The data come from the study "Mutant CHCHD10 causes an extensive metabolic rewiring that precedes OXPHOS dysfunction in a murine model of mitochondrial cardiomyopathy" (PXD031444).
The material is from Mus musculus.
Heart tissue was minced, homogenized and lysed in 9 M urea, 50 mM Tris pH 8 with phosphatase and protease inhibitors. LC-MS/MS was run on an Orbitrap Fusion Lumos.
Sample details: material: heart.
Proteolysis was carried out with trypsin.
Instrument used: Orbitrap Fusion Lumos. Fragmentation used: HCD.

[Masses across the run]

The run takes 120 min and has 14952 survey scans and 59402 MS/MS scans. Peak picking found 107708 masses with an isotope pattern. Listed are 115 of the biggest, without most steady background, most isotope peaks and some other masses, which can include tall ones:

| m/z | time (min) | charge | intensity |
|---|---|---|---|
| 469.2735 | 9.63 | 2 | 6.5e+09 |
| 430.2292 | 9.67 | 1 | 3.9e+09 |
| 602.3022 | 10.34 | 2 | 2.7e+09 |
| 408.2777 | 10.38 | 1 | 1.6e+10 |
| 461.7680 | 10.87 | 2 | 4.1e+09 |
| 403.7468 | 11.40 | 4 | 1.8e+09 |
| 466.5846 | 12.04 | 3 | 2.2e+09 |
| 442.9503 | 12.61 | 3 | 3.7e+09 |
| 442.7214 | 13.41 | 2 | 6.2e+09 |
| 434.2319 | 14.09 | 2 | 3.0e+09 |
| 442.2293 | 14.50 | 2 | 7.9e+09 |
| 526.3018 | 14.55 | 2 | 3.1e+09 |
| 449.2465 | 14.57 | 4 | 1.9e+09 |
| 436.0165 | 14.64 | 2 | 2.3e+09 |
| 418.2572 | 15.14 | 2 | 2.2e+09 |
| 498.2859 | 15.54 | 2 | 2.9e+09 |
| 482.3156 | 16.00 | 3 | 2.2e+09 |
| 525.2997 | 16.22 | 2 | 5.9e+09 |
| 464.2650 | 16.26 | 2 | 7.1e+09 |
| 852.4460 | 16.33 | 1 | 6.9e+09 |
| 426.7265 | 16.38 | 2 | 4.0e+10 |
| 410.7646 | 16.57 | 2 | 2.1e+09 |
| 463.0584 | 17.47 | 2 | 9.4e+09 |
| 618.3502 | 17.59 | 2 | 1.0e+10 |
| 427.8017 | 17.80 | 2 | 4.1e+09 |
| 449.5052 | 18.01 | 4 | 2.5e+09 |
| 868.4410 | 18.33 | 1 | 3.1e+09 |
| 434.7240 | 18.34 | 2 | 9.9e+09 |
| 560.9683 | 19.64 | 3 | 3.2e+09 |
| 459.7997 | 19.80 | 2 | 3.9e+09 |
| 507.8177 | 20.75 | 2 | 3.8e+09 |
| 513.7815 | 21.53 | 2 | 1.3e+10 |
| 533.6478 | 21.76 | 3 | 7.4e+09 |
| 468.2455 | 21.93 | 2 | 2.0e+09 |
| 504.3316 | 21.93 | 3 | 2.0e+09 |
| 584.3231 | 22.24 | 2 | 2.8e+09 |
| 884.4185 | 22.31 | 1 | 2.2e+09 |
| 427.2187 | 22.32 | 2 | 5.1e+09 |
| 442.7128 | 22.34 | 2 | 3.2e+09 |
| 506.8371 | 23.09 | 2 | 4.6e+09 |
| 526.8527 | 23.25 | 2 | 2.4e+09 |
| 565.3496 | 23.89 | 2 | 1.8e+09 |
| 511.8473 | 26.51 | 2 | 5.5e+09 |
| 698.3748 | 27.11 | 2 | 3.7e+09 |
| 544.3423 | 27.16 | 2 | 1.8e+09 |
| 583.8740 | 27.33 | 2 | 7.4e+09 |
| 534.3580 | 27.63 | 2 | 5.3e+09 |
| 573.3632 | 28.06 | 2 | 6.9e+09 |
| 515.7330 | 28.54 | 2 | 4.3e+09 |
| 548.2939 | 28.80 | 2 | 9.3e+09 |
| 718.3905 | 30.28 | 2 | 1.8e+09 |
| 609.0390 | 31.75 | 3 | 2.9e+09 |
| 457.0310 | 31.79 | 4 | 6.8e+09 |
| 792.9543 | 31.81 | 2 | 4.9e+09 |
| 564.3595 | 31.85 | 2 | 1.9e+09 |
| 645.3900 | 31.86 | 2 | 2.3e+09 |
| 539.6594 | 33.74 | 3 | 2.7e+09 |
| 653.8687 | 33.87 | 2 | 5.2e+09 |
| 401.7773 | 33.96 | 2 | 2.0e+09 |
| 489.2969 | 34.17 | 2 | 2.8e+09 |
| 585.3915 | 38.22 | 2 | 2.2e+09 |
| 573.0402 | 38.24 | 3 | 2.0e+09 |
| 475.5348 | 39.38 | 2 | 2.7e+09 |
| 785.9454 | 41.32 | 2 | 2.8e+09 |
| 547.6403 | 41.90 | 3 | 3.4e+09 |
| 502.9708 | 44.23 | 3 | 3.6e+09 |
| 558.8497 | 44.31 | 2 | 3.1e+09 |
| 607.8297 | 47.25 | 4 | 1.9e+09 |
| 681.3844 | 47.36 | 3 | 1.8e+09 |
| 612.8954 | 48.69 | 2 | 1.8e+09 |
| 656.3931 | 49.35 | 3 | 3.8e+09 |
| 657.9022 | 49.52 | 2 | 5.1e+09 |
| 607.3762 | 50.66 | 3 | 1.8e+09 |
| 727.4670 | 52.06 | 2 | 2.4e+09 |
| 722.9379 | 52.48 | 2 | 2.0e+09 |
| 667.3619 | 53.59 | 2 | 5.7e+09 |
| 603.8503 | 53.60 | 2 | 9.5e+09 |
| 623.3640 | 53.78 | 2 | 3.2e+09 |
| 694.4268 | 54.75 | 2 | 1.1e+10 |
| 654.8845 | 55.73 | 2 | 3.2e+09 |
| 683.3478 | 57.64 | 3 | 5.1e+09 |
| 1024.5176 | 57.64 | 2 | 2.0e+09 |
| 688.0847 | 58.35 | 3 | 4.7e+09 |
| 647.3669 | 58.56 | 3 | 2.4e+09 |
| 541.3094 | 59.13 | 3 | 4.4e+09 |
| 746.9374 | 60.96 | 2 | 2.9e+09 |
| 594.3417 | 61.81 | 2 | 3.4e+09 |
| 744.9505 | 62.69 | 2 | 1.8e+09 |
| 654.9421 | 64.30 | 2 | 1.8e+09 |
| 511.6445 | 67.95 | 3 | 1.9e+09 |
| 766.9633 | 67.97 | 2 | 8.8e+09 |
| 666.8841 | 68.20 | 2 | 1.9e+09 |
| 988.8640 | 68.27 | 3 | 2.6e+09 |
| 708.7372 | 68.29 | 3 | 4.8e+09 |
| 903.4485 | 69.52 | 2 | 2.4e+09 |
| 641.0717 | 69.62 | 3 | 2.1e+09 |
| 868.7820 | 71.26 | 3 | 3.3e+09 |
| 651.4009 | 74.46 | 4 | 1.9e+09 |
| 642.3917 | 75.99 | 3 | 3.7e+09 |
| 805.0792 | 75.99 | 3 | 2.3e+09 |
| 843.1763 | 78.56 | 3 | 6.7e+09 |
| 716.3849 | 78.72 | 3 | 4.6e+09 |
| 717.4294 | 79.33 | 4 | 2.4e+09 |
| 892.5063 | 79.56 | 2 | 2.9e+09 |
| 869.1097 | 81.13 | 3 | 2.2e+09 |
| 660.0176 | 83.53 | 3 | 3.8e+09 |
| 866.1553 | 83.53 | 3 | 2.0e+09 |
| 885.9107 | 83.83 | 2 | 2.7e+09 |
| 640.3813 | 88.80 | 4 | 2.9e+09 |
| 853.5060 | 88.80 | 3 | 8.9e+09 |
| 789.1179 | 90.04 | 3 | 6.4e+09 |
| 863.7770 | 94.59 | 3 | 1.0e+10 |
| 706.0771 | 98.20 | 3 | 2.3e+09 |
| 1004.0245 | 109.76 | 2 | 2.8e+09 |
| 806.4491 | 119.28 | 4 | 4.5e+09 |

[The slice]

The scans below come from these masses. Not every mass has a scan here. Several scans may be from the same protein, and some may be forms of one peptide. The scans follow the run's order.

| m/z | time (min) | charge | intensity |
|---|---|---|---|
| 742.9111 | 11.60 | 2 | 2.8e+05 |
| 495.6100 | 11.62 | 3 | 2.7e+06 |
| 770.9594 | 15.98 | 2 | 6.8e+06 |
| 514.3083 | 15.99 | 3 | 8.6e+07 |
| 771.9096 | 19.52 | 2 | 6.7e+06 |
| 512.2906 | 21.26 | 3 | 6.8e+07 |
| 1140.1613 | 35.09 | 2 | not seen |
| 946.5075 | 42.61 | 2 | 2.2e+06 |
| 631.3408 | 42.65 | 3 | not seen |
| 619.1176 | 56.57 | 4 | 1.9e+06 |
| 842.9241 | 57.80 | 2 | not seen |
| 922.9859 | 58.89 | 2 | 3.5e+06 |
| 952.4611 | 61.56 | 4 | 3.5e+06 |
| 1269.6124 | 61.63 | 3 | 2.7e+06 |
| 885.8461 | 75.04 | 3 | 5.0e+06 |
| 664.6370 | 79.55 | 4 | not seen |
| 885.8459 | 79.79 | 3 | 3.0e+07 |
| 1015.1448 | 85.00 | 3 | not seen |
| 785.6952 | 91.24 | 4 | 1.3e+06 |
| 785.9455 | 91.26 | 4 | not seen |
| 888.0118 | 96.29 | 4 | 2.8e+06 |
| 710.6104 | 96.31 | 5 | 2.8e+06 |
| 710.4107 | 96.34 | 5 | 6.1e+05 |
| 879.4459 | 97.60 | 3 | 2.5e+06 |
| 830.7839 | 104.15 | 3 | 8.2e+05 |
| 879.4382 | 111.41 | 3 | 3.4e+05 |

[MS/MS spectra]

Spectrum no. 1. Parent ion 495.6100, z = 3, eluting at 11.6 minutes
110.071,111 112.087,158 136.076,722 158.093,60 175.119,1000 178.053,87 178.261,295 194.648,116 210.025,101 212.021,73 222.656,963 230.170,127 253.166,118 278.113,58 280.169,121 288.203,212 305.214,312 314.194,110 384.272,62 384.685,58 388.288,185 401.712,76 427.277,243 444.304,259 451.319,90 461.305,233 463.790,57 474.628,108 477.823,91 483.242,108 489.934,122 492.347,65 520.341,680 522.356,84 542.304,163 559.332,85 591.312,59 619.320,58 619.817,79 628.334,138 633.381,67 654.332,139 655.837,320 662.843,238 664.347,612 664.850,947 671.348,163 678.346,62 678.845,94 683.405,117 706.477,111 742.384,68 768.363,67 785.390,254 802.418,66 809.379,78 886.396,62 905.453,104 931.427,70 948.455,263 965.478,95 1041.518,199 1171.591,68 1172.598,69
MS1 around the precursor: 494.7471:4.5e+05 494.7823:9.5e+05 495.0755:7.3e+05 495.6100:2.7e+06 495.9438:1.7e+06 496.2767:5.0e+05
Best candidate: SK[TMTpro]YNEDIRR (prob. 0.98)
Assigned peaks: imm R-NH3 (112.087), imm Y (136.076), y1-NH3 (158.093), y1 (175.119), y3 2+ (222.656), internal YN (278.113), y4 2+ (280.169), intact tag (305.214), y2-NH3 (314.194), y6 2+ (401.712), y3-NH3 (427.277), y3 (444.304), y7 2+ (483.242), parent-NH3 3+ (489.934), a2 (492.347), b2 (520.341), y4-NH3 (542.304), y4 (559.332), y5-NH3 (671.348), b3 (683.405), y6-NH3 (785.390), y6 (802.418), y7-NH3 (948.455), y7 (965.478), b6 (1041.518)

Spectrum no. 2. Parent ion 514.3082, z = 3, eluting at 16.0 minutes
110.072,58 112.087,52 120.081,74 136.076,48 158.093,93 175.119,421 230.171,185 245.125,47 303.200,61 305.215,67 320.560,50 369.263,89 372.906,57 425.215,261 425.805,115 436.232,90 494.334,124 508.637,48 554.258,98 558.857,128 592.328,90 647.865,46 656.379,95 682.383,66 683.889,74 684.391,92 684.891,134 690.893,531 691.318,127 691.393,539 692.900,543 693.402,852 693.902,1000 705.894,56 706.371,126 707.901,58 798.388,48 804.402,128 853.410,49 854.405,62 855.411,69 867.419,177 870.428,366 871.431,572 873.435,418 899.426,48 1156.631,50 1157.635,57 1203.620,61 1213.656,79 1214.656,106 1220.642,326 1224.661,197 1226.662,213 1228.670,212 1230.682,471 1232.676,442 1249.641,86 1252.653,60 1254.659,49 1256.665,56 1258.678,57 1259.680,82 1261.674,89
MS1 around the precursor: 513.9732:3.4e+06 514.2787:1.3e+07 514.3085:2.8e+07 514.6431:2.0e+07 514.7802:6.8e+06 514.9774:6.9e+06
Best candidate: [TMTpro]-K[TMTpro]LHEYSR (prob. 0.99)
Assigned peaks: imm H (110.072), imm R-NH3 (112.087), imm Y (136.076), y1-NH3 (158.093), y1 (175.119), y2-NH3 (245.125), intact tag (305.215), b1 2+ (369.263), y3 (425.215), b2 2+ (425.805), b3 2+ (494.334), parent-NH3 3+ (508.637), y4 (554.258), b4 2+ (558.857), y5 (691.318), y6 (804.402)

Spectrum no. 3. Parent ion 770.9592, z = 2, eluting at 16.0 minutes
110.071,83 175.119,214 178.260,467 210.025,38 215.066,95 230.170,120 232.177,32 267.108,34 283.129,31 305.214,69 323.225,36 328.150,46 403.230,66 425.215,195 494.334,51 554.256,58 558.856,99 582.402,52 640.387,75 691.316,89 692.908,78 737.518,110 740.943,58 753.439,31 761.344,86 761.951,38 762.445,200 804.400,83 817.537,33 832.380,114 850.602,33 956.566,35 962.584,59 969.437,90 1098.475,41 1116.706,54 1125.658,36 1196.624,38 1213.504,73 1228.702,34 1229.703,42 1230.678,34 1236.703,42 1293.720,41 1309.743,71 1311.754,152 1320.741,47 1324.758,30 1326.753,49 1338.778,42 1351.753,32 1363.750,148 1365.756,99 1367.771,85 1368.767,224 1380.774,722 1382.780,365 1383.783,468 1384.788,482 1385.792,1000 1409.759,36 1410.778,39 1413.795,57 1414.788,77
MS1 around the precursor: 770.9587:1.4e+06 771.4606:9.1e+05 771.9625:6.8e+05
The same neutral mass as scan 2, in a different charge state and at about the same time. The peaks in common include scan 2's b4 2+, y1, y3, y4, y5 and y6.
Best candidate: [TMTpro]-K[TMTpro]LHEYSR (prob. 0.99)
Assigned peaks: imm H (110.071), y1 (175.119), intact tag (305.214), y3 (425.215), y4 (554.256), b4 2+ (558.856), b5 2+ (640.387), y5 (691.316), b1 (737.518), parent-H2O 2+ (761.951), parent-NH3 2+ (762.445), y6 (804.400), b2 (850.602), b4 (1116.706)

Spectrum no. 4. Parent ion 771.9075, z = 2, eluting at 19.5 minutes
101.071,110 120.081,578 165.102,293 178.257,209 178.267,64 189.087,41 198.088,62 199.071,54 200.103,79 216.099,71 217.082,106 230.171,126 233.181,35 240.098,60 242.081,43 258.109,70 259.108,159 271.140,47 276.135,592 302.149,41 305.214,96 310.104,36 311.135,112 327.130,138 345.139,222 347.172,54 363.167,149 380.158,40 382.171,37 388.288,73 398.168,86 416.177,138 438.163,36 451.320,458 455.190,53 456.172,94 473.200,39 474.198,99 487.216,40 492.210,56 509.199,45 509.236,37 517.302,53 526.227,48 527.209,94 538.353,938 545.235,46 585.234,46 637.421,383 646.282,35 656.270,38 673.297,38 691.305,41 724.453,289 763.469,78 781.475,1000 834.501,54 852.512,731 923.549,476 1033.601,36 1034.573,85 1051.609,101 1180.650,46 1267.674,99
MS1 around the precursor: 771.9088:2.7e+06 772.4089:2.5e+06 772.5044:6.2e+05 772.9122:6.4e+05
Best candidate: FQSEQAAGSVSK[TMTpro] (prob. 0.99)
Assigned peaks: imm Q (101.071), imm F (120.081), internal SE-CO (189.087), internal QS-H2O (198.088), internal SE-H2O (199.071), internal QA (200.103), internal QS (216.099), internal SE (217.082), internal EQ-H2O (240.098), internal EQ (258.109), b2-NH3 (259.108), internal QAA (271.140), b2 (276.135), intact tag (305.214), internal QSE-H2O (327.130), internal QSE (345.139), b3 (363.167), internal SEQA (416.177), y1 (451.320), internal QSEQ (473.200), b4-H2O (474.198), b4 (492.210), y8-H2O 2+ (517.302), y2 (538.353), y3 (637.421), b6-H2O (673.297), b6 (691.305), y4 (724.453), y5-H2O (763.469), y5 (781.475), y6-H2O (834.501), y6 (852.512), y7 (923.549), y8-H2O (1033.601), y8-NH3 (1034.573), y8 (1051.609), y9 (1180.650), y10 (1267.674)

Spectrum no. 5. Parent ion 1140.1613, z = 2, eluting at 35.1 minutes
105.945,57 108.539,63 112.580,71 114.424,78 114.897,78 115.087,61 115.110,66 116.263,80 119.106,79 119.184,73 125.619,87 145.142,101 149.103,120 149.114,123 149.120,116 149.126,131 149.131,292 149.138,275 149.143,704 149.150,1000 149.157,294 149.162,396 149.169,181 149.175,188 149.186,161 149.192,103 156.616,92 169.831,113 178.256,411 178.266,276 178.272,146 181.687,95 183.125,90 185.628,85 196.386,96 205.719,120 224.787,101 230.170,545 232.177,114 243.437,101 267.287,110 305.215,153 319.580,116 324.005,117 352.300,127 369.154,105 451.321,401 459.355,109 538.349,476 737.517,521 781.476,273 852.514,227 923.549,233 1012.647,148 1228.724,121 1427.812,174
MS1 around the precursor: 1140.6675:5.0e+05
Relative to scan 4, this peptide measures about 736.51 Da heavier. The peaks in common include that scan's y1, y2, y5, y6 and y7. Moved by the same mass: scan 4's b2 to 1012.647 (b3 here), b4 to 1228.724 (b5 here), b6 to 1427.812 (b7 here).
Best candidate: [TMTpro]-K[TMTpro]FQSEQAAGSVSK[TMTpro] (prob. 0.99)
Assigned peaks: intact tag (305.215), y1 (451.321), y2 (538.349), b1 (737.517), y5 (781.476), y6 (852.514), y7 (923.549), b3 (1012.647), b5 (1228.724), b7 (1427.812)

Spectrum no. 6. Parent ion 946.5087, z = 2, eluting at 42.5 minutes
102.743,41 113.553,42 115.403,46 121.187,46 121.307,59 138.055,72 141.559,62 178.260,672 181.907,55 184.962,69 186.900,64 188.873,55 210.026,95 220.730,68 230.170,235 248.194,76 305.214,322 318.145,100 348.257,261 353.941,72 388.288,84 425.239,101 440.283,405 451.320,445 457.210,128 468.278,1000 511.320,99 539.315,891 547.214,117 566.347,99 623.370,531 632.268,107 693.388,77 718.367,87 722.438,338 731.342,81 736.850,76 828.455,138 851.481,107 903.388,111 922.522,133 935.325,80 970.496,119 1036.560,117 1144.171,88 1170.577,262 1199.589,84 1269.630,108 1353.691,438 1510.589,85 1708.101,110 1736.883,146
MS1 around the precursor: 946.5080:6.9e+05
Best candidate: [TMTpro]-YAPGYNAEVGDK[TMTpro] (prob. 0.99)
Assigned peaks: intact tag (305.214), internal PGY (318.145), a1 (440.283), y1 (451.320), b1 (468.278), a2 (511.320), b2 (539.315), y2 (566.347), y3 (623.370), internal PGYNAE (632.268), b4 (693.388), y4 (722.438), y5 (851.481), y6 (922.522), b6 (970.496), y7 (1036.560), b8 (1170.577), y10 (1353.691)

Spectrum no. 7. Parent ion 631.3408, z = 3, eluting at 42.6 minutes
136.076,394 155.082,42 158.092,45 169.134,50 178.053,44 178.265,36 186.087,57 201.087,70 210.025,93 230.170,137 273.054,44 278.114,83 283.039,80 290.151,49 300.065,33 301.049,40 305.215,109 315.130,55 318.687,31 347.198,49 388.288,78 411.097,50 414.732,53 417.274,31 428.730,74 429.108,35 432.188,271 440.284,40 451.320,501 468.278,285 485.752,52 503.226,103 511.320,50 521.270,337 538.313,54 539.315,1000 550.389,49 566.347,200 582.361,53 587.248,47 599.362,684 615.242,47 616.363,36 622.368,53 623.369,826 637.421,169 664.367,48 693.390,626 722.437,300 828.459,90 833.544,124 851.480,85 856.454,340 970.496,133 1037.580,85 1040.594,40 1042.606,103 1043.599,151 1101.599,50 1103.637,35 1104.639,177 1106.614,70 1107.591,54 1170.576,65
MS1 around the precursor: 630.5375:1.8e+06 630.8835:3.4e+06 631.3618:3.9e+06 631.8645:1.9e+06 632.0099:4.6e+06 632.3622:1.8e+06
Same neutral mass as scan 6, in a different charge state and at about the same time. The peaks in common include scan 6's b4, b6, b8, y1, y2, y3, y4 and y5.
Best candidate: [TMTpro]-YAPGYNAEVGDK[TMTpro] (prob. 0.99)
Assigned peaks: imm Y (136.076), internal PG (155.082), internal NA-CO (158.092), internal NA (186.087), internal AE (201.087), internal YN (278.114), intact tag (305.215), internal NAE (315.130), internal PGYN (432.188), a1 (440.284), y1 (451.320), b1 (468.278), internal PGYNA (503.226), a2 (511.320), b2 (539.315), y2 (566.347), y3 (623.369), b4 (693.390), y4 (722.437), a5 (828.459), y5 (851.480), b5 (856.454), b6 (970.496), b8 (1170.576)

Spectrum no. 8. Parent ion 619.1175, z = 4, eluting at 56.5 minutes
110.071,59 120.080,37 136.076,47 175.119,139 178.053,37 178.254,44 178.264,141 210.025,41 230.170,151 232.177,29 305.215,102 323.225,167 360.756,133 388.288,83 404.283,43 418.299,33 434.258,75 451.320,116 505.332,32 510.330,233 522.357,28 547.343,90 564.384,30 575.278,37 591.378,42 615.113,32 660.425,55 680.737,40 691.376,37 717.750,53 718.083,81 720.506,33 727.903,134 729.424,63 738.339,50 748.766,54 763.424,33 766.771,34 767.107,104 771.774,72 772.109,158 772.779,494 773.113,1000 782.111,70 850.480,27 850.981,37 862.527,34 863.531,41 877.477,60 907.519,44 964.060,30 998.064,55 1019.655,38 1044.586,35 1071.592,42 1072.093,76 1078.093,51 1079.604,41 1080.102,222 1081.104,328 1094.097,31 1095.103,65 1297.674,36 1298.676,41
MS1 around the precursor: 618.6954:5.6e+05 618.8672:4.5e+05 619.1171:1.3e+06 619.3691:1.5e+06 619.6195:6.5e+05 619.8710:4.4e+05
Best candidate: [TMTpro]-LQ[Deamidated]IRHEQISDLDRLK[TMTpro] (prob. 0.50)
Assigned peaks: imm H (110.071), intact tag (305.215), y3 2+ (360.756), b1 (418.299), y1 (451.320), b2 (547.343), b3 (660.425), y3 (720.506), b10 2+ (763.424), b12 2+ (877.477), y12 2+ (907.519), y13 2+ (964.060)

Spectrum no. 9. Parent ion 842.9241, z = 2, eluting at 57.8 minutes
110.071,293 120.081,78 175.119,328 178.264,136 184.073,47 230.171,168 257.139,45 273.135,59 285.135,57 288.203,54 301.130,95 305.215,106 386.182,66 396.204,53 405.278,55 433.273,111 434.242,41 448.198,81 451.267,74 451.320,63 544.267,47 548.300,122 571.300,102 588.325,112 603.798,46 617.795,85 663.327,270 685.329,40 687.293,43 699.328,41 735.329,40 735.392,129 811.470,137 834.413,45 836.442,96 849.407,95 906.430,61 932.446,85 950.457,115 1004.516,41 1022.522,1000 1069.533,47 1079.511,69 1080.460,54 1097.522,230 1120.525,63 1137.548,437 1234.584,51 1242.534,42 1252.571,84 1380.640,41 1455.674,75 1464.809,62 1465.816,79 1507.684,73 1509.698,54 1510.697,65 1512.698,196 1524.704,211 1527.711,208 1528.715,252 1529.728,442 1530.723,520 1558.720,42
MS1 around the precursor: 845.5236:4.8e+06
Best candidate: [TMTpro]-QDDWTFHYLR (prob. 0.99)
Assigned peaks: imm H (110.071), imm F (120.081), y1 (175.119), internal FH-CO (257.139), internal HY-CO (273.135), internal FH (285.135), y2 (288.203), internal HY (301.130), intact tag (305.215), internal TFH (386.182), a1 (405.278), b1 (433.273), y3-NH3 (434.242), internal FHY (448.198), y3 (451.267), b2 (548.300), y4-NH3 (571.300), y4 (588.325), b7 2+ (617.795), b3 (663.327), b8 2+ (699.328), y5 (735.392), parent-NH3 2+ (834.413), y6 (836.442), b4 (849.407), b5-H2O (932.446), b5 (950.457), y7-H2O (1004.516), y7 (1022.522), a6 (1069.533), b6-H2O (1079.511), b6 (1097.522), y8-NH3 (1120.525), y8 (1137.548), b7 (1234.584), y9 (1252.571)

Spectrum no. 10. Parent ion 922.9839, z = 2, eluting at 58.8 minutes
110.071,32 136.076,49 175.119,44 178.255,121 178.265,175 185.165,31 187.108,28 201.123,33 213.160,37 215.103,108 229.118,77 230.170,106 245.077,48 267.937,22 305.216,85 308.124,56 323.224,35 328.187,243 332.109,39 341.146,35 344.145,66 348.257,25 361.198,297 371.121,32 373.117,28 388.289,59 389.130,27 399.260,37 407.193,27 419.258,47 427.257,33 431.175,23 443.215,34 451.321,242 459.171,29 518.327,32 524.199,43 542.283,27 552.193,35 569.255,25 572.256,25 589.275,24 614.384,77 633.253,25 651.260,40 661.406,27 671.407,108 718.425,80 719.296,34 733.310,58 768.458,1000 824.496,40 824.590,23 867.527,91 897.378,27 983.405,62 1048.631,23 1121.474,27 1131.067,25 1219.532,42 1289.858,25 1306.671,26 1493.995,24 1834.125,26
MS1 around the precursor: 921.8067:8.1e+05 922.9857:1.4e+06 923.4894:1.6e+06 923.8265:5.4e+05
Best candidate: VDLVDESGYVPGYK[TMTpro] (prob. 0.99)
Assigned peaks: imm Y (136.076), internal LV-CO (185.165), a2 (187.108), internal DL-CO (201.123), internal LV (213.160), b2 (215.103), internal DL (229.118), internal DE (245.077), intact tag (305.216), internal SGY (308.124), b3 (328.187), internal DES (332.109), internal VDE (344.145), internal DESG (389.130), a4 (399.260), internal SGYV (407.193), b4 (427.257), internal VDES (431.175), internal DLVD (443.215), y1 (451.321), b5 (542.283), y2 (614.384), y3 (671.407), y4 (768.458), y5 (867.527)

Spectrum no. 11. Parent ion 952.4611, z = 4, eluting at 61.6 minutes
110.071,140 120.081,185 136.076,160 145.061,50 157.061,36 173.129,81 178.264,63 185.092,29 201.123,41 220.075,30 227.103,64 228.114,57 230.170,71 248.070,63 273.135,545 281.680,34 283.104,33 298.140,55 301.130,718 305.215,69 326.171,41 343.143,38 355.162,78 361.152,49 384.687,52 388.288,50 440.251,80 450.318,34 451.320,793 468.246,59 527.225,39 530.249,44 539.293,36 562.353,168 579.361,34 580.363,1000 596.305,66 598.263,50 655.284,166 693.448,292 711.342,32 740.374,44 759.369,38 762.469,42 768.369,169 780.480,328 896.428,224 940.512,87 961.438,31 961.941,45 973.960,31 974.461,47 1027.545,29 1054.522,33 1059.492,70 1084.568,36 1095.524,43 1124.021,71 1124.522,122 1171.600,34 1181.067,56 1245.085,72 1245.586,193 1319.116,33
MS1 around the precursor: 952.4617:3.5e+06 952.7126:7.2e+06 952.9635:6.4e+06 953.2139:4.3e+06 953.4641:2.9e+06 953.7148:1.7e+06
Best candidate: HYPEAGIQYSSTTTGDGRPLDIEFSGSC[Carbamidomethyl]SLEK[TMTpro] (prob. 0.99)
Assigned peaks: imm H (110.071), imm F (120.081), imm Y (136.076), internal SG (145.061), internal SL-CO (173.129), internal SL (201.123), internal SC[Carbamidomethyl]-CO (220.075), internal PE (227.103), internal SC[Carbamidomethyl] (248.070), a2 (273.135), y2-H2O 2+ (281.680), internal PEA (298.140), b2 (301.130), intact tag (305.215), internal PLD (326.171), internal C[Carbamidomethyl]SL-H2O (343.143), internal PEAG (355.162), internal C[Carbamidomethyl]SL (361.152), b7 2+ (384.687), y1 (451.320), internal PEAGI (468.246), b4 (527.225), b9 2+ (530.249), y2-H2O (562.353), y2 (580.363), internal PEAGIQ (596.305), b5 (598.263), b6 (655.284), y3 (693.448), b20 3+ (711.342), a7 (740.374), y4-H2O (762.469), b7 (768.369), y4 (780.480), b8 (896.428), y5 (940.512), b18 2+ (961.438), b18 2+ 13C (961.941), y6 (1027.545), b9 (1059.492), y7 (1084.568), b21 2+ (1124.021), b21 2+ 13C (1124.522), y8 (1171.600), b23 2+ (1245.085), b23 2+ 13C (1245.586)

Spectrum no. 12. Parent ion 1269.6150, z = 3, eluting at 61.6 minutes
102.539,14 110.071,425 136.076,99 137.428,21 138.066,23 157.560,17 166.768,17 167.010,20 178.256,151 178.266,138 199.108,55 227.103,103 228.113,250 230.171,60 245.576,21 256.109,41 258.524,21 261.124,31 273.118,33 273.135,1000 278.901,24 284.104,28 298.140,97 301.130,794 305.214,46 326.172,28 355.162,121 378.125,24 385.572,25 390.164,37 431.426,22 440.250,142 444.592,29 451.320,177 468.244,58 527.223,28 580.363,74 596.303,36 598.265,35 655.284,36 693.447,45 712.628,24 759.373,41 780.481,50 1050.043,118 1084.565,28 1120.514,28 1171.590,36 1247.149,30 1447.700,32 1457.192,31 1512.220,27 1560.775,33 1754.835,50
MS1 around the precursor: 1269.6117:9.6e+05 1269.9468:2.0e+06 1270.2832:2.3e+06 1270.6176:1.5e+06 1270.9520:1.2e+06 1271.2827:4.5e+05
Same neutral mass as scan 11, at another charge and at about the same time. Shared peaks include scan 11's b5, b6, y1, y2, y3, y4, y7 and y8.
Best candidate: HYPEAGIQYSSTTTGDGRPLDIEFSGSC[Carbamidomethyl]SLEK[TMTpro] (prob. 0.90)
Assigned peaks: imm H (110.071), imm Y (136.076), internal PE-CO (199.108), internal PE (227.103), internal YP (261.124), a2 (273.135), internal PEA (298.140), b2 (301.130), intact tag (305.214), internal PLD (326.172), internal PEAG (355.162), internal YPE (390.164), y1 (451.320), internal PEAGI (468.244), b4 (527.223), y2 (580.363), internal PEAGIQ (596.303), b5 (598.265), b6 (655.284), y3 (693.447), y4 (780.481), y16 2+ (1050.043), y7 (1084.565), y8 (1171.590), y10 (1447.700), y11 (1560.775)

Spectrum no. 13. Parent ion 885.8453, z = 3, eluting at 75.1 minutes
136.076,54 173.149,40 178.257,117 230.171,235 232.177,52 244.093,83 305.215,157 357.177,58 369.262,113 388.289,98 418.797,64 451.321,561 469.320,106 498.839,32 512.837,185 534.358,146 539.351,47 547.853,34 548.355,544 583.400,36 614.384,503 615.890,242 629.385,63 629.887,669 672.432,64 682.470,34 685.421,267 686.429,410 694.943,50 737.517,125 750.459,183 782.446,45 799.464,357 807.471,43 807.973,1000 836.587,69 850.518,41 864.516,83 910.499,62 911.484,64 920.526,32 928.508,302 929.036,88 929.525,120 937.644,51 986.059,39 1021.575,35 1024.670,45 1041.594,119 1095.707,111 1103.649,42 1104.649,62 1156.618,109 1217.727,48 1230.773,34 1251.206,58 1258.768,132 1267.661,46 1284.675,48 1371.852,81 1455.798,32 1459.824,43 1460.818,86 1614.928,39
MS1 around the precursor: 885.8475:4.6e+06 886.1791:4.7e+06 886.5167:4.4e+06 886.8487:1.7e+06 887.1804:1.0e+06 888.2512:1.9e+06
Best candidate: [TMTpro]-K[TMTpro]VTSAYLQDIENAYK[TMTpro] (prob. 0.99)
Assigned peaks: imm Y (136.076), internal QD (244.093), intact tag (305.215), internal LQD (357.177), b1 2+ (369.262), b2 2+ (418.797), y1 (451.321), b3 2+ (469.320), b4 2+ (512.837), b5-H2O 2+ (539.351), b5 2+ (548.355), y2 (614.384), b6 2+ (629.887), y3 (685.421), b7 2+ (686.429), b1 (737.517), b8 2+ (750.459), y4 (799.464), b9 2+ (807.973), b2 (836.587), b10 2+ (864.516), y5-H2O (910.499), y5-NH3 (911.484), b11-NH3 2+ (920.526), y5 (928.508), b11 2+ (929.036), b12 2+ (986.059), b13 2+ (1021.575), b4 (1024.670), y6 (1041.594), b5 (1095.707), y7 (1156.618), a6 (1230.773), b6 (1258.768), y8-NH3 (1267.661), y8 (1284.675), b7 (1371.852), b9 (1614.928)

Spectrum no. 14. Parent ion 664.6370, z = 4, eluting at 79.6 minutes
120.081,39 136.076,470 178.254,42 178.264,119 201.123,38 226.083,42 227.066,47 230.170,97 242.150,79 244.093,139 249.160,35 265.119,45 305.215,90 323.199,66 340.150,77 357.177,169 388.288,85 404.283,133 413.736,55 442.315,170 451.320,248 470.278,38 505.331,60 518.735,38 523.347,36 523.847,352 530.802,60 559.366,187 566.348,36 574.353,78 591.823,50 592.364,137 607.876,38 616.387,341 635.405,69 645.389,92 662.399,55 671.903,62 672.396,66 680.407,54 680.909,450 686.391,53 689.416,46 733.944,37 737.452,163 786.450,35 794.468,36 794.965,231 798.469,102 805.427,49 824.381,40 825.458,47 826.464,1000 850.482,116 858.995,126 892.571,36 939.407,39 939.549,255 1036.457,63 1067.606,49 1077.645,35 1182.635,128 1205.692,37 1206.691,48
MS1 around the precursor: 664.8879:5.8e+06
Best candidate: [TMTpro]-VTSAYLQDIENAYK[TMTpro]K[TMTpro] (prob. 0.99)
Assigned peaks: imm Y (136.076), internal LQ (242.150), internal QD (244.093), intact tag (305.215), internal LQD (357.177), b1 (404.283), y2 2+ (442.315), y1 (451.320), b2 (505.331), y3 2+ (523.847), y4 2+ (559.366), b3-H2O (574.353), b3 (592.364), y5-NH3 2+ (607.876), y5 2+ (616.387), b4-H2O (645.389), y6-H2O 2+ (671.903), y6-NH3 2+ (672.396), y6 2+ (680.909), y7 2+ (737.452), y8-NH3 2+ (786.450), y8 2+ (794.965), a5 (798.469), b5 (826.464), y9-NH3 2+ (850.482), y9 2+ (858.995), b6 (939.549), b7 (1067.606), b8 (1182.635)

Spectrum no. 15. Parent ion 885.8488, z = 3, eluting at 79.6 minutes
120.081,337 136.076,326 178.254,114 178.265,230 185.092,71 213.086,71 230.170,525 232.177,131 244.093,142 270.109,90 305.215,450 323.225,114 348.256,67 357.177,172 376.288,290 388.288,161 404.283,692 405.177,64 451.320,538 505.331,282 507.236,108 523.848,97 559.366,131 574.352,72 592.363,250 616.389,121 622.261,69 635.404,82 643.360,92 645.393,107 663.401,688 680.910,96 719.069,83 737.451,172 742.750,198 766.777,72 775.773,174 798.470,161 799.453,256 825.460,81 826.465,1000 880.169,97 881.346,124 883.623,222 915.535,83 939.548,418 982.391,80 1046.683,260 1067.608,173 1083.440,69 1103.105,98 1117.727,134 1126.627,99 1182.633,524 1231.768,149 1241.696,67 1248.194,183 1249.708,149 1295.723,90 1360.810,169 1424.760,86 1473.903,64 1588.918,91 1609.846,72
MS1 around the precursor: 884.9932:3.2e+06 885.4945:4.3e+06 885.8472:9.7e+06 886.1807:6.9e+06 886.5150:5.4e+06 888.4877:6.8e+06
Same neutral mass as scan 14, at another charge and at about the same time. The peaks in common include scan 14's b7, b8, y1, y3 2+, y4 2+, y5 2+, y6 2+ and y7 2+.
Best candidate: [TMTpro]-VTSAYLQDIENAYK[TMTpro]K[TMTpro] (prob. 0.99)
Assigned peaks: imm Y (136.076), internal QD (244.093), intact tag (305.215), internal LQD (357.177), a1 (376.288), b1 (404.283), y1 (451.320), b2 (505.331), y3 2+ (523.848), y4 2+ (559.366), b3-H2O (574.352), b3 (592.363), y5 2+ (616.389), a4 (635.404), b4-H2O (645.393), b4 (663.401), y6 2+ (680.910), y7 2+ (737.451), a5 (798.470), b5 (826.465), parent-NH3 3+ (880.169), y2 (883.623), y10 2+ (915.535), b6 (939.548), y3 (1046.683), b7 (1067.608), b14 2+ (1103.105), y4 (1117.727), y14 2+ (1126.627), b8 (1182.633), y5 (1231.768), b9 (1295.723), y6 (1360.810), b10 (1424.760), y7 (1473.903), y8 (1588.918), b12 (1609.846)

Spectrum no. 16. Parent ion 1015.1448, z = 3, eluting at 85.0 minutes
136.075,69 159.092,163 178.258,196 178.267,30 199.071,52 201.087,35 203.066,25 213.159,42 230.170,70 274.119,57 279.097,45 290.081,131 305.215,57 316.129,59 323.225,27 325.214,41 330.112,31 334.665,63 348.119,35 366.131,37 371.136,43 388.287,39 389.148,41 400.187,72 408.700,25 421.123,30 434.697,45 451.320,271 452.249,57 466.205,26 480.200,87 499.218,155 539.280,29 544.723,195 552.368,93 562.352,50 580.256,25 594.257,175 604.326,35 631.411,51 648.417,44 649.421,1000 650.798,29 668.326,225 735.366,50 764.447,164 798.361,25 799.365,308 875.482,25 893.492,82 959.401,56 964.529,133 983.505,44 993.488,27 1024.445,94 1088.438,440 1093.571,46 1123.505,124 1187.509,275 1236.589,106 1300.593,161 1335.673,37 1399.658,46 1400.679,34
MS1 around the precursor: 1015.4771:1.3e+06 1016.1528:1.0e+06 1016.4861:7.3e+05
Best candidate: [TMTpro]-M[Oxidation]SEMC[Carbamidomethyl]EVLVYDSWEAEDPTK[TMTpro] (prob. 0.99)
Assigned peaks: imm Y (136.075), imm W (159.092), internal EA (201.087), internal DS (203.066), internal VL (213.159), internal SW (274.119), internal YD (279.097), internal C[Carbamidomethyl]E (290.081), intact tag (305.215), internal WE (316.129), y3 2+ (325.214), internal YDS-H2O (348.119), internal YDS (366.131), internal C[Carbamidomethyl]EV-H2O (371.136), internal C[Carbamidomethyl]EV (389.148), internal EMC[Carbamidomethyl] (421.123), y1 (451.320), b1 (452.249), b2 (539.280), y2 (552.368), b3-CH4SO (604.326), y3-H2O (631.411), y3 (649.421), b3 (668.326), b4-CH4SO (735.366), y4 (764.447), b4 (799.365), y5-H2O (875.482), y5 (893.492), b5 (959.401), y6 (964.529), b6-CH4SO (1024.445), b6 (1088.438), y7 (1093.571), b7-CH4SO (1123.505), b7 (1187.509), b8-CH4SO (1236.589), b8 (1300.593), b9 (1399.658)

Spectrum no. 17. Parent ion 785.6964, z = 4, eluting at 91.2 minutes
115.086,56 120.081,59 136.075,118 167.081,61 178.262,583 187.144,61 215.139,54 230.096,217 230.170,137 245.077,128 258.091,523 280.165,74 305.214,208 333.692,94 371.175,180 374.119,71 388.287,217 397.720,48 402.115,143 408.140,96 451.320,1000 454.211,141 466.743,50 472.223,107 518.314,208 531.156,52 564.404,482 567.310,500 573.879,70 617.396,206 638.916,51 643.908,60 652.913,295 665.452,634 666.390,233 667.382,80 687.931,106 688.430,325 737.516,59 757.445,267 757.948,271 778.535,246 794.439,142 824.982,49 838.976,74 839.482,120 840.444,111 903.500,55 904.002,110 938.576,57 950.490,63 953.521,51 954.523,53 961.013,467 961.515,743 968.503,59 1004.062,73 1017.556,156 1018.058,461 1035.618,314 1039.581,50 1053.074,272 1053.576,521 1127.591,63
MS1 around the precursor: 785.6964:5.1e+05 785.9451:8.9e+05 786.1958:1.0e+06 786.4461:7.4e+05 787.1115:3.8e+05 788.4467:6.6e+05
Best candidate: [TMTpro]-FDVQSSLK[TMTpro]YEDLAPC[Carbamidomethyl]ITLK[TMTpro] (prob. 0.99)
Assigned peaks: imm F (120.081), imm Y (136.075), internal IT-CO (187.144), internal IT (215.139), internal PC[Carbamidomethyl]-CO (230.096), internal ED (245.077), internal PC[Carbamidomethyl] (258.091), intact tag (305.214), internal PC[Carbamidomethyl]I (371.175), internal YED (408.140), y1 (451.320), internal PC[Carbamidomethyl]IT (472.223), y6 2+ (518.314), y2 (564.404), b2 (567.310), y3 (665.452), b8 2+ (757.445), b8 2+ 13C (757.948), y4 (778.535), b4 (794.439), b9 2+ (838.976), b9 2+ 13C (839.482), internal K[TMTpro]YED (840.444), b10 2+ (903.500), b10 2+ 13C (904.002), b6-H2O (950.490), b11 2+ (961.013), b11 2+ 13C (961.515), b6 (968.503), b12 2+ (1017.556), y6 (1035.618), b13 2+ (1053.074), b13 2+ 13C (1053.576)

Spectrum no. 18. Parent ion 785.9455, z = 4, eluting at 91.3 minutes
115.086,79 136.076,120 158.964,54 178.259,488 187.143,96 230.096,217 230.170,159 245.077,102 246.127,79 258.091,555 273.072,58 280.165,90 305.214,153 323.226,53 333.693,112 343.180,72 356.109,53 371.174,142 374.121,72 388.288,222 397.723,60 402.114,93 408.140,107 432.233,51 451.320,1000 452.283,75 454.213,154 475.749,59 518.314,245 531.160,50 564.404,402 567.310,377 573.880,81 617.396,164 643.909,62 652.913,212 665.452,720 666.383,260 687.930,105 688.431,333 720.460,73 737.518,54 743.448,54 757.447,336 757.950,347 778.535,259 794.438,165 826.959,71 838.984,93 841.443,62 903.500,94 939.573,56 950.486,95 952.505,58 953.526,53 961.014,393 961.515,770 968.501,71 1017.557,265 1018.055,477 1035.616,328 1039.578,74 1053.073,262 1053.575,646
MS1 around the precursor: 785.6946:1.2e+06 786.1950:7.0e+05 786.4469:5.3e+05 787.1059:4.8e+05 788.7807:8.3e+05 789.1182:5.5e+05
Best candidate: [TMTpro]-FDVQSSLK[TMTpro]YEDLAPC[Carbamidomethyl]ITLK[TMTpro] picked at isotope +1 (prob. 0.99)
Assigned peaks: imm Y (136.076), internal PC[Carbamidomethyl]-CO (230.096), internal ED (245.077), internal PC[Carbamidomethyl] (258.091), intact tag (305.214), internal PC[Carbamidomethyl]I (371.174), internal YED (408.140), y1 (451.320), b1 (452.283), y6 2+ (518.314), y2 (564.404), b2 (567.310), y3 (665.452), b3 (666.383), internal SSLK[TMTpro] (720.460), b8 2+ (757.447), b8 2+ 13C (757.950), y4 (778.535), b4 (794.438), b9 2+ (838.984), b10 2+ (903.500), b6-H2O (950.486), b11-NH3 2+ (952.505), b11 2+ (961.014), b11 2+ 13C (961.515), b6 (968.501), b12 2+ (1017.557), b12 2+ 13C (1018.055), y6 (1035.616), b13 2+ (1053.073), b13 2+ 13C (1053.575)

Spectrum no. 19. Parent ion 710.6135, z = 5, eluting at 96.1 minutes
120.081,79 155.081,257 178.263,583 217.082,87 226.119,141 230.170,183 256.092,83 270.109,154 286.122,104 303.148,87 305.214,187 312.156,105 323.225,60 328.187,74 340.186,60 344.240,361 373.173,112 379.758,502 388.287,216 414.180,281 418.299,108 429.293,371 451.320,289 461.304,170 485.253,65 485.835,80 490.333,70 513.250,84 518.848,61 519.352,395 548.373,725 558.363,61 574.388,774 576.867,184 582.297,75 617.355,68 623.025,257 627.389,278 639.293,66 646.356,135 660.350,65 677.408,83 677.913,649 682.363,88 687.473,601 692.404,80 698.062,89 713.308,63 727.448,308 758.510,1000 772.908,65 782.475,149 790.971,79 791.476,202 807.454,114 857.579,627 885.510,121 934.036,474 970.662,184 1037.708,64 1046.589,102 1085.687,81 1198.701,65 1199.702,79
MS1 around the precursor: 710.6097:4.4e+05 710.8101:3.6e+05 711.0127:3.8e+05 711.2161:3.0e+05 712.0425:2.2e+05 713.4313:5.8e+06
Best candidate: [TMTpro]-GVLIAVLDTGVDPGAPGMQVTTDGK[TMTpro]PK[TMTpro] (prob. 0.99)
Assigned peaks: internal PG (155.081), internal DT (217.082), internal PGA (226.119), internal DPG (270.109), internal PGM (286.122), intact tag (305.214), internal VDP (312.156), internal VLD (328.187), internal DTGV (373.173), internal PGMQ (414.180), y1 (451.320), b2 (461.304), internal GK[TMTpro] (490.333), internal PGMQV (513.250), y4 2+ (519.352), y2 (548.373), b3 (574.388), y5 2+ (576.867), y12 3+ (623.025), y6 2+ (627.389), y7 2+ (677.913), b4 (687.473), y15 3+ (698.062), y8 2+ (727.448), b5 (758.510), y9-H2O 2+ (782.475), y9 2+ (791.476), b6 (857.579), y11 2+ (885.510), y12 2+ (934.036), b7 (970.662), y15 2+ (1046.589), b8 (1085.687)

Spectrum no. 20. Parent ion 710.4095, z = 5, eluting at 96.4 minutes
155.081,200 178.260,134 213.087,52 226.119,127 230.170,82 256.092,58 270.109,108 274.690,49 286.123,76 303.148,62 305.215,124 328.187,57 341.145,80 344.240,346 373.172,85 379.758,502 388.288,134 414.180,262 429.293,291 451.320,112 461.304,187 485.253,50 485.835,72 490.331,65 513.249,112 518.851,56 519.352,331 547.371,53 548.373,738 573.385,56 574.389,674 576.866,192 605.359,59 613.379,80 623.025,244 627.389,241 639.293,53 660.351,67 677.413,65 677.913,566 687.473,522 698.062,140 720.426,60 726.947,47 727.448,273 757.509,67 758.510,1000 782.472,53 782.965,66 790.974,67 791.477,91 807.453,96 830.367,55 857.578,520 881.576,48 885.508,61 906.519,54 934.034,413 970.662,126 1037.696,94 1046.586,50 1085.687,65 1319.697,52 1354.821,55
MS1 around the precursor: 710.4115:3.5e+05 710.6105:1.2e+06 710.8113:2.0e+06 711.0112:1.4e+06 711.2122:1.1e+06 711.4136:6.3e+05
Best candidate: [TMTpro]-GVLIAVLDTGVDP[Oxidation]GAPGMQ[Ammonia-loss]VTTDGK[TMTpro]PK[TMTpro] (prob. 0.15); alternatively [TMTpro]-GVLIAVLDTGVDPGAP[Oxidation]GMQ[Ammonia-loss]VTTDGK[TMTpro]PK[TMTpro] (prob. 0.15); alternatively [TMTpro]-GVLIAVLDTGVDPGAPGM[Oxidation]Q[Ammonia-loss]VTTDGK[TMTpro]PK[TMTpro] (prob. 0.05)
Assigned peaks, assuming the first: internal PG (155.081), internal GAP (226.119), y2 2+ (274.690), internal PGM (286.123), intact tag (305.215), internal VLD (328.187), internal DTGV (373.172), y1 (451.320), b2 (461.304), internal GK[TMTpro] (490.331), y4 2+ (519.352), y2 (548.373), b3 (574.389), y5 2+ (576.866), internal DGK[TMTpro] (605.359), y6 2+ (627.389), y7 2+ (677.913), b4 (687.473), y8 2+ (727.448), b5 (758.510), y9 2+ (782.965), b6 (857.578), b7 (970.662), y4 (1037.696), b8 (1085.687), y7 (1354.821)

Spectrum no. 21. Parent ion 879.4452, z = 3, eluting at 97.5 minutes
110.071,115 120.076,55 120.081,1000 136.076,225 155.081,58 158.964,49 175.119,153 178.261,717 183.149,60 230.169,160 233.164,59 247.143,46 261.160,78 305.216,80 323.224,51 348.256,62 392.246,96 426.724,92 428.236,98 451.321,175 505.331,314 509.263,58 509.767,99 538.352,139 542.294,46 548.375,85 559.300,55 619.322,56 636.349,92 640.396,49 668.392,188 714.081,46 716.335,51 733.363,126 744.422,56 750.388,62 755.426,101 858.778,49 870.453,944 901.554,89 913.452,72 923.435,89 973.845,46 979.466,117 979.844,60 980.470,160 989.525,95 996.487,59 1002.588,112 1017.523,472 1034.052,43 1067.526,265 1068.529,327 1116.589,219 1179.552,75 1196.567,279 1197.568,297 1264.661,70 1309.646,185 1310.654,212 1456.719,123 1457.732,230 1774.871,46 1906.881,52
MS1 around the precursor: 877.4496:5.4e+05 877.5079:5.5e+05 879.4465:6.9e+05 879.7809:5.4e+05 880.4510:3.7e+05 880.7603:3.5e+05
Best candidate: [TMTpro]-SIYSDFVFLEAM[Oxidation]YNQGYIR (prob. 0.90)
Assigned peaks: imm F (120.081), imm Y (136.076), y1 (175.119), internal FL-CO (233.164), internal FV (247.143), internal FL (261.160), intact tag (305.216), b1 (392.246), b2 (505.331), y5-NH3 (619.322), y5 (636.349), a3 (640.396), b3 (668.392), y6-NH3 (733.363), y6 (750.388), b4 (755.426), b5 (870.453), y7 (913.452), a6 (989.525), y8-CH4SO (996.487), b6 (1017.523), y9-CH4SO (1067.526), y9-CH4SO 13C (1068.529), b7 (1116.589), y10-CH4SO (1196.567), y10-CH4SO 13C (1197.568), y11-CH4SO (1309.646), y11-CH4SO 13C (1310.654), y12-CH4SO (1456.719)

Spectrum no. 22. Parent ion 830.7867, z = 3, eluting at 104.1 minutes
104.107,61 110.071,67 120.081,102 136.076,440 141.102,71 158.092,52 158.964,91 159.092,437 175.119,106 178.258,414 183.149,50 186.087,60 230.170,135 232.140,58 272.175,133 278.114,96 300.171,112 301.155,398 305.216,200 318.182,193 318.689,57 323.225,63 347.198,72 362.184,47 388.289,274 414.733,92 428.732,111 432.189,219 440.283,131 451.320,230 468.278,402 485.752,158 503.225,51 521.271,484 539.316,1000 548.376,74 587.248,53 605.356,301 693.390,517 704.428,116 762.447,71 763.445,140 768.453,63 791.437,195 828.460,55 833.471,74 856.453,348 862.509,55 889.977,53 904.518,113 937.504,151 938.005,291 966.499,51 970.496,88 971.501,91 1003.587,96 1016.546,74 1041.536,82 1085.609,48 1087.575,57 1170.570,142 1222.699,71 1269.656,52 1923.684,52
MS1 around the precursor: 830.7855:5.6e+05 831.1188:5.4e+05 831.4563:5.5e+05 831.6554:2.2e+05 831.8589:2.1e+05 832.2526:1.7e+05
Against scan 6, the neutral mass is about 598.34 Da heavier. Shared peaks include that scan's b1, b2, b4, b6 and b8.
Best candidate: [TMTpro]-YAPGYNAEVGDK[TMTpro]WIWL (prob. 0.99)
Assigned peaks: imm Y (136.076), imm W (159.092), y2-H2O (300.171), intact tag (305.216), y2 (318.182), internal PGYN (432.189), a1 (440.283), b1 (468.278), internal PGYNA (503.225), b2 (539.316), internal GDK[TMTpro] (605.356), b4 (693.390), internal VGDK[TMTpro] (704.428), internal GDK[TMTpro]W (791.437), a5 (828.460), b5 (856.453), b12 2+ (937.504), b12 2+ 13C (938.005), b6 (970.496), b6 13C (971.501), b7 (1041.536), b8 (1170.570), b9 (1269.656)

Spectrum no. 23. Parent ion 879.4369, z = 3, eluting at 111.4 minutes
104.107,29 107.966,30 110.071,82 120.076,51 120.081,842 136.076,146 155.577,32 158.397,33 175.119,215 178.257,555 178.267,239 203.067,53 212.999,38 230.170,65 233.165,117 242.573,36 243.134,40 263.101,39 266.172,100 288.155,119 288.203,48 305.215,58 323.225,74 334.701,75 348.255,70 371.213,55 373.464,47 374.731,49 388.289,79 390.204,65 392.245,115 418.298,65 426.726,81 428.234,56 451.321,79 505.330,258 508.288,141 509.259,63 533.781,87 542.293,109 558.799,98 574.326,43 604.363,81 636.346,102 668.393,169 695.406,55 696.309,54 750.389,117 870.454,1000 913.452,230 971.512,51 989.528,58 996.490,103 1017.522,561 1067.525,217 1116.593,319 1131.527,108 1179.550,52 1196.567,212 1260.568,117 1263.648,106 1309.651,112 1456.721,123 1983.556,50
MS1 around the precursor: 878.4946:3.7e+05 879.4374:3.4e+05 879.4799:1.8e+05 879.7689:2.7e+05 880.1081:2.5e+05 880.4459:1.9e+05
The same precursor as scan 21, but 14 min later. The peaks in common include that scan's b3, b5, b6, b7, y1, y5, y6 and y7.
Best candidate: [TMTpro]-SIYSDFVFLEAM[Oxidation]YNQGYIR (prob. 0.99)
Assigned peaks: imm F (120.081), imm Y (136.076), y1 (175.119), internal SD (203.067), internal LE (243.134), internal DF (263.101), y2 (288.203), intact tag (305.215), internal FLE (390.204), b1 (392.245), b2 (505.330), y4 (508.288), y5 (636.346), b3 (668.393), y6 (750.389), b5 (870.454), y7 (913.452), a6 (989.528), y8-CH4SO (996.490), b6 (1017.522), y9-CH4SO (1067.525), b7 (1116.593), y9 (1131.527), y10-CH4SO (1196.567), y10 (1260.568), b8 (1263.648), y11-CH4SO (1309.651), y12-CH4SO (1456.721)

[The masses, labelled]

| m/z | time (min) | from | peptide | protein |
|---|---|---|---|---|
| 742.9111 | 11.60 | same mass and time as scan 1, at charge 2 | SK[TMTpro]YNEDIRR | Fis1 |
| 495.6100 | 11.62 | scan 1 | SK[TMTpro]YNEDIRR | Fis1 |
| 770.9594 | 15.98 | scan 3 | [TMTpro]-K[TMTpro]LHEYSR | Ndufa10 |
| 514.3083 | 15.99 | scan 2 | [TMTpro]-K[TMTpro]LHEYSR | Ndufa10 |
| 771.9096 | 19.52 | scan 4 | FQSEQAAGSVSK[TMTpro] | Fis1 |
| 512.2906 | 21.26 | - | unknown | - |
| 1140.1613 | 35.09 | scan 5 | [TMTpro]-K[TMTpro]FQSEQAAGSVSK[TMTpro] | Fis1 |
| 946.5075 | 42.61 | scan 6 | [TMTpro]-YAPGYNAEVGDK[TMTpro] | Ndufa10 |
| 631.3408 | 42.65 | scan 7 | [TMTpro]-YAPGYNAEVGDK[TMTpro] | Ndufa10 |
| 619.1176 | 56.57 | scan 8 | [TMTpro]-LQ[Deamidated]IRHEQISDLDRLK[TMTpro] (uncertain) | Tpp2, if the peptide is right |
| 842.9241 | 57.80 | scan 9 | [TMTpro]-QDDWTFHYLR | Ndufa10 |
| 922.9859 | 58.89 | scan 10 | VDLVDESGYVPGYK[TMTpro] | Tppp |
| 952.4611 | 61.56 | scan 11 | HYPEAGIQYSSTTTGDGRPLDIEFSGSC[Carbamidomethyl]SLEK[TMTpro] | Ndufa10 |
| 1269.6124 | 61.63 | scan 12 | HYPEAGIQYSSTTTGDGRPLDIEFSGSC[Carbamidomethyl]SLEK[TMTpro] | Ndufa10 |
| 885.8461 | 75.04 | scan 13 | [TMTpro]-K[TMTpro]VTSAYLQDIENAYK[TMTpro] | Ndufa10 |
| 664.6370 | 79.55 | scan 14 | [TMTpro]-VTSAYLQDIENAYK[TMTpro]K[TMTpro] | Ndufa10 |
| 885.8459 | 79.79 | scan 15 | [TMTpro]-VTSAYLQDIENAYK[TMTpro]K[TMTpro] | Ndufa10 |
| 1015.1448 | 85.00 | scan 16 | [TMTpro]-M[Oxidation]SEMC[Carbamidomethyl]EVLVYDSWEAEDPTK[TMTpro] | Ndufa10 |
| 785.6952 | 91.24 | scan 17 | [TMTpro]-FDVQSSLK[TMTpro]YEDLAPC[Carbamidomethyl]ITLK[TMTpro] | Tpp2 |
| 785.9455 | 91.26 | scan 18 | [TMTpro]-FDVQSSLK[TMTpro]YEDLAPC[Carbamidomethyl]ITLK[TMTpro] picked at isotope +1 | Tpp2 |
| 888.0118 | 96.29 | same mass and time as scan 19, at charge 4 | [TMTpro]-GVLIAVLDTGVDPGAPGMQVTTDGK[TMTpro]PK[TMTpro] | Tpp2 |
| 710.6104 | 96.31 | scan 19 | [TMTpro]-GVLIAVLDTGVDPGAPGMQVTTDGK[TMTpro]PK[TMTpro] | Tpp2 |
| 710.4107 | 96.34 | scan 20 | [TMTpro]-GVLIAVLDTGVDP[Oxidation]GAPGMQ[Ammonia-loss]VTTDGK[TMTpro]PK[TMTpro] (only a guess) | Tpp2, if the peptide is right |
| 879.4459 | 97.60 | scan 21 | [TMTpro]-SIYSDFVFLEAM[Oxidation]YNQGYIR | Ndufa10 |
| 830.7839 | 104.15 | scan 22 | [TMTpro]-YAPGYNAEVGDK[TMTpro]WIWL | Ndufa10 |
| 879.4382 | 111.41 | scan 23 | [TMTpro]-SIYSDFVFLEAM[Oxidation]YNQGYIR | Ndufa10 |

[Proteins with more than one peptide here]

- Scans 1, 4 and 5: 3 peptides of Mitochondrial fission 1 protein (Fis1, Q9CQ92). These scans cover residues 20-32 and 45-53 of its 152 residues.
- Scans 2, 3, 6, 7, 9, 11, 12, 13, 14, 15, 16, 21, 22 and 23: 9 peptides of NADH dehydrogenase [ubiquinone] 1 alpha subcomplex subunit 10, mitochondrial (Ndufa10, Q99LC3). These scans cover residues 52-58, 85-116, 162-180, 228-243, 249-268, 286-295 and 339-354 of its 355 residues.
- Scans 17, 18 and 19: 2 peptides of Tripeptidyl-peptidase 2 (Tpp2, Q64514). These scans cover residues 37-63 and 773-791 of its 1262 residues. Scans 8 and 20 may belong here too.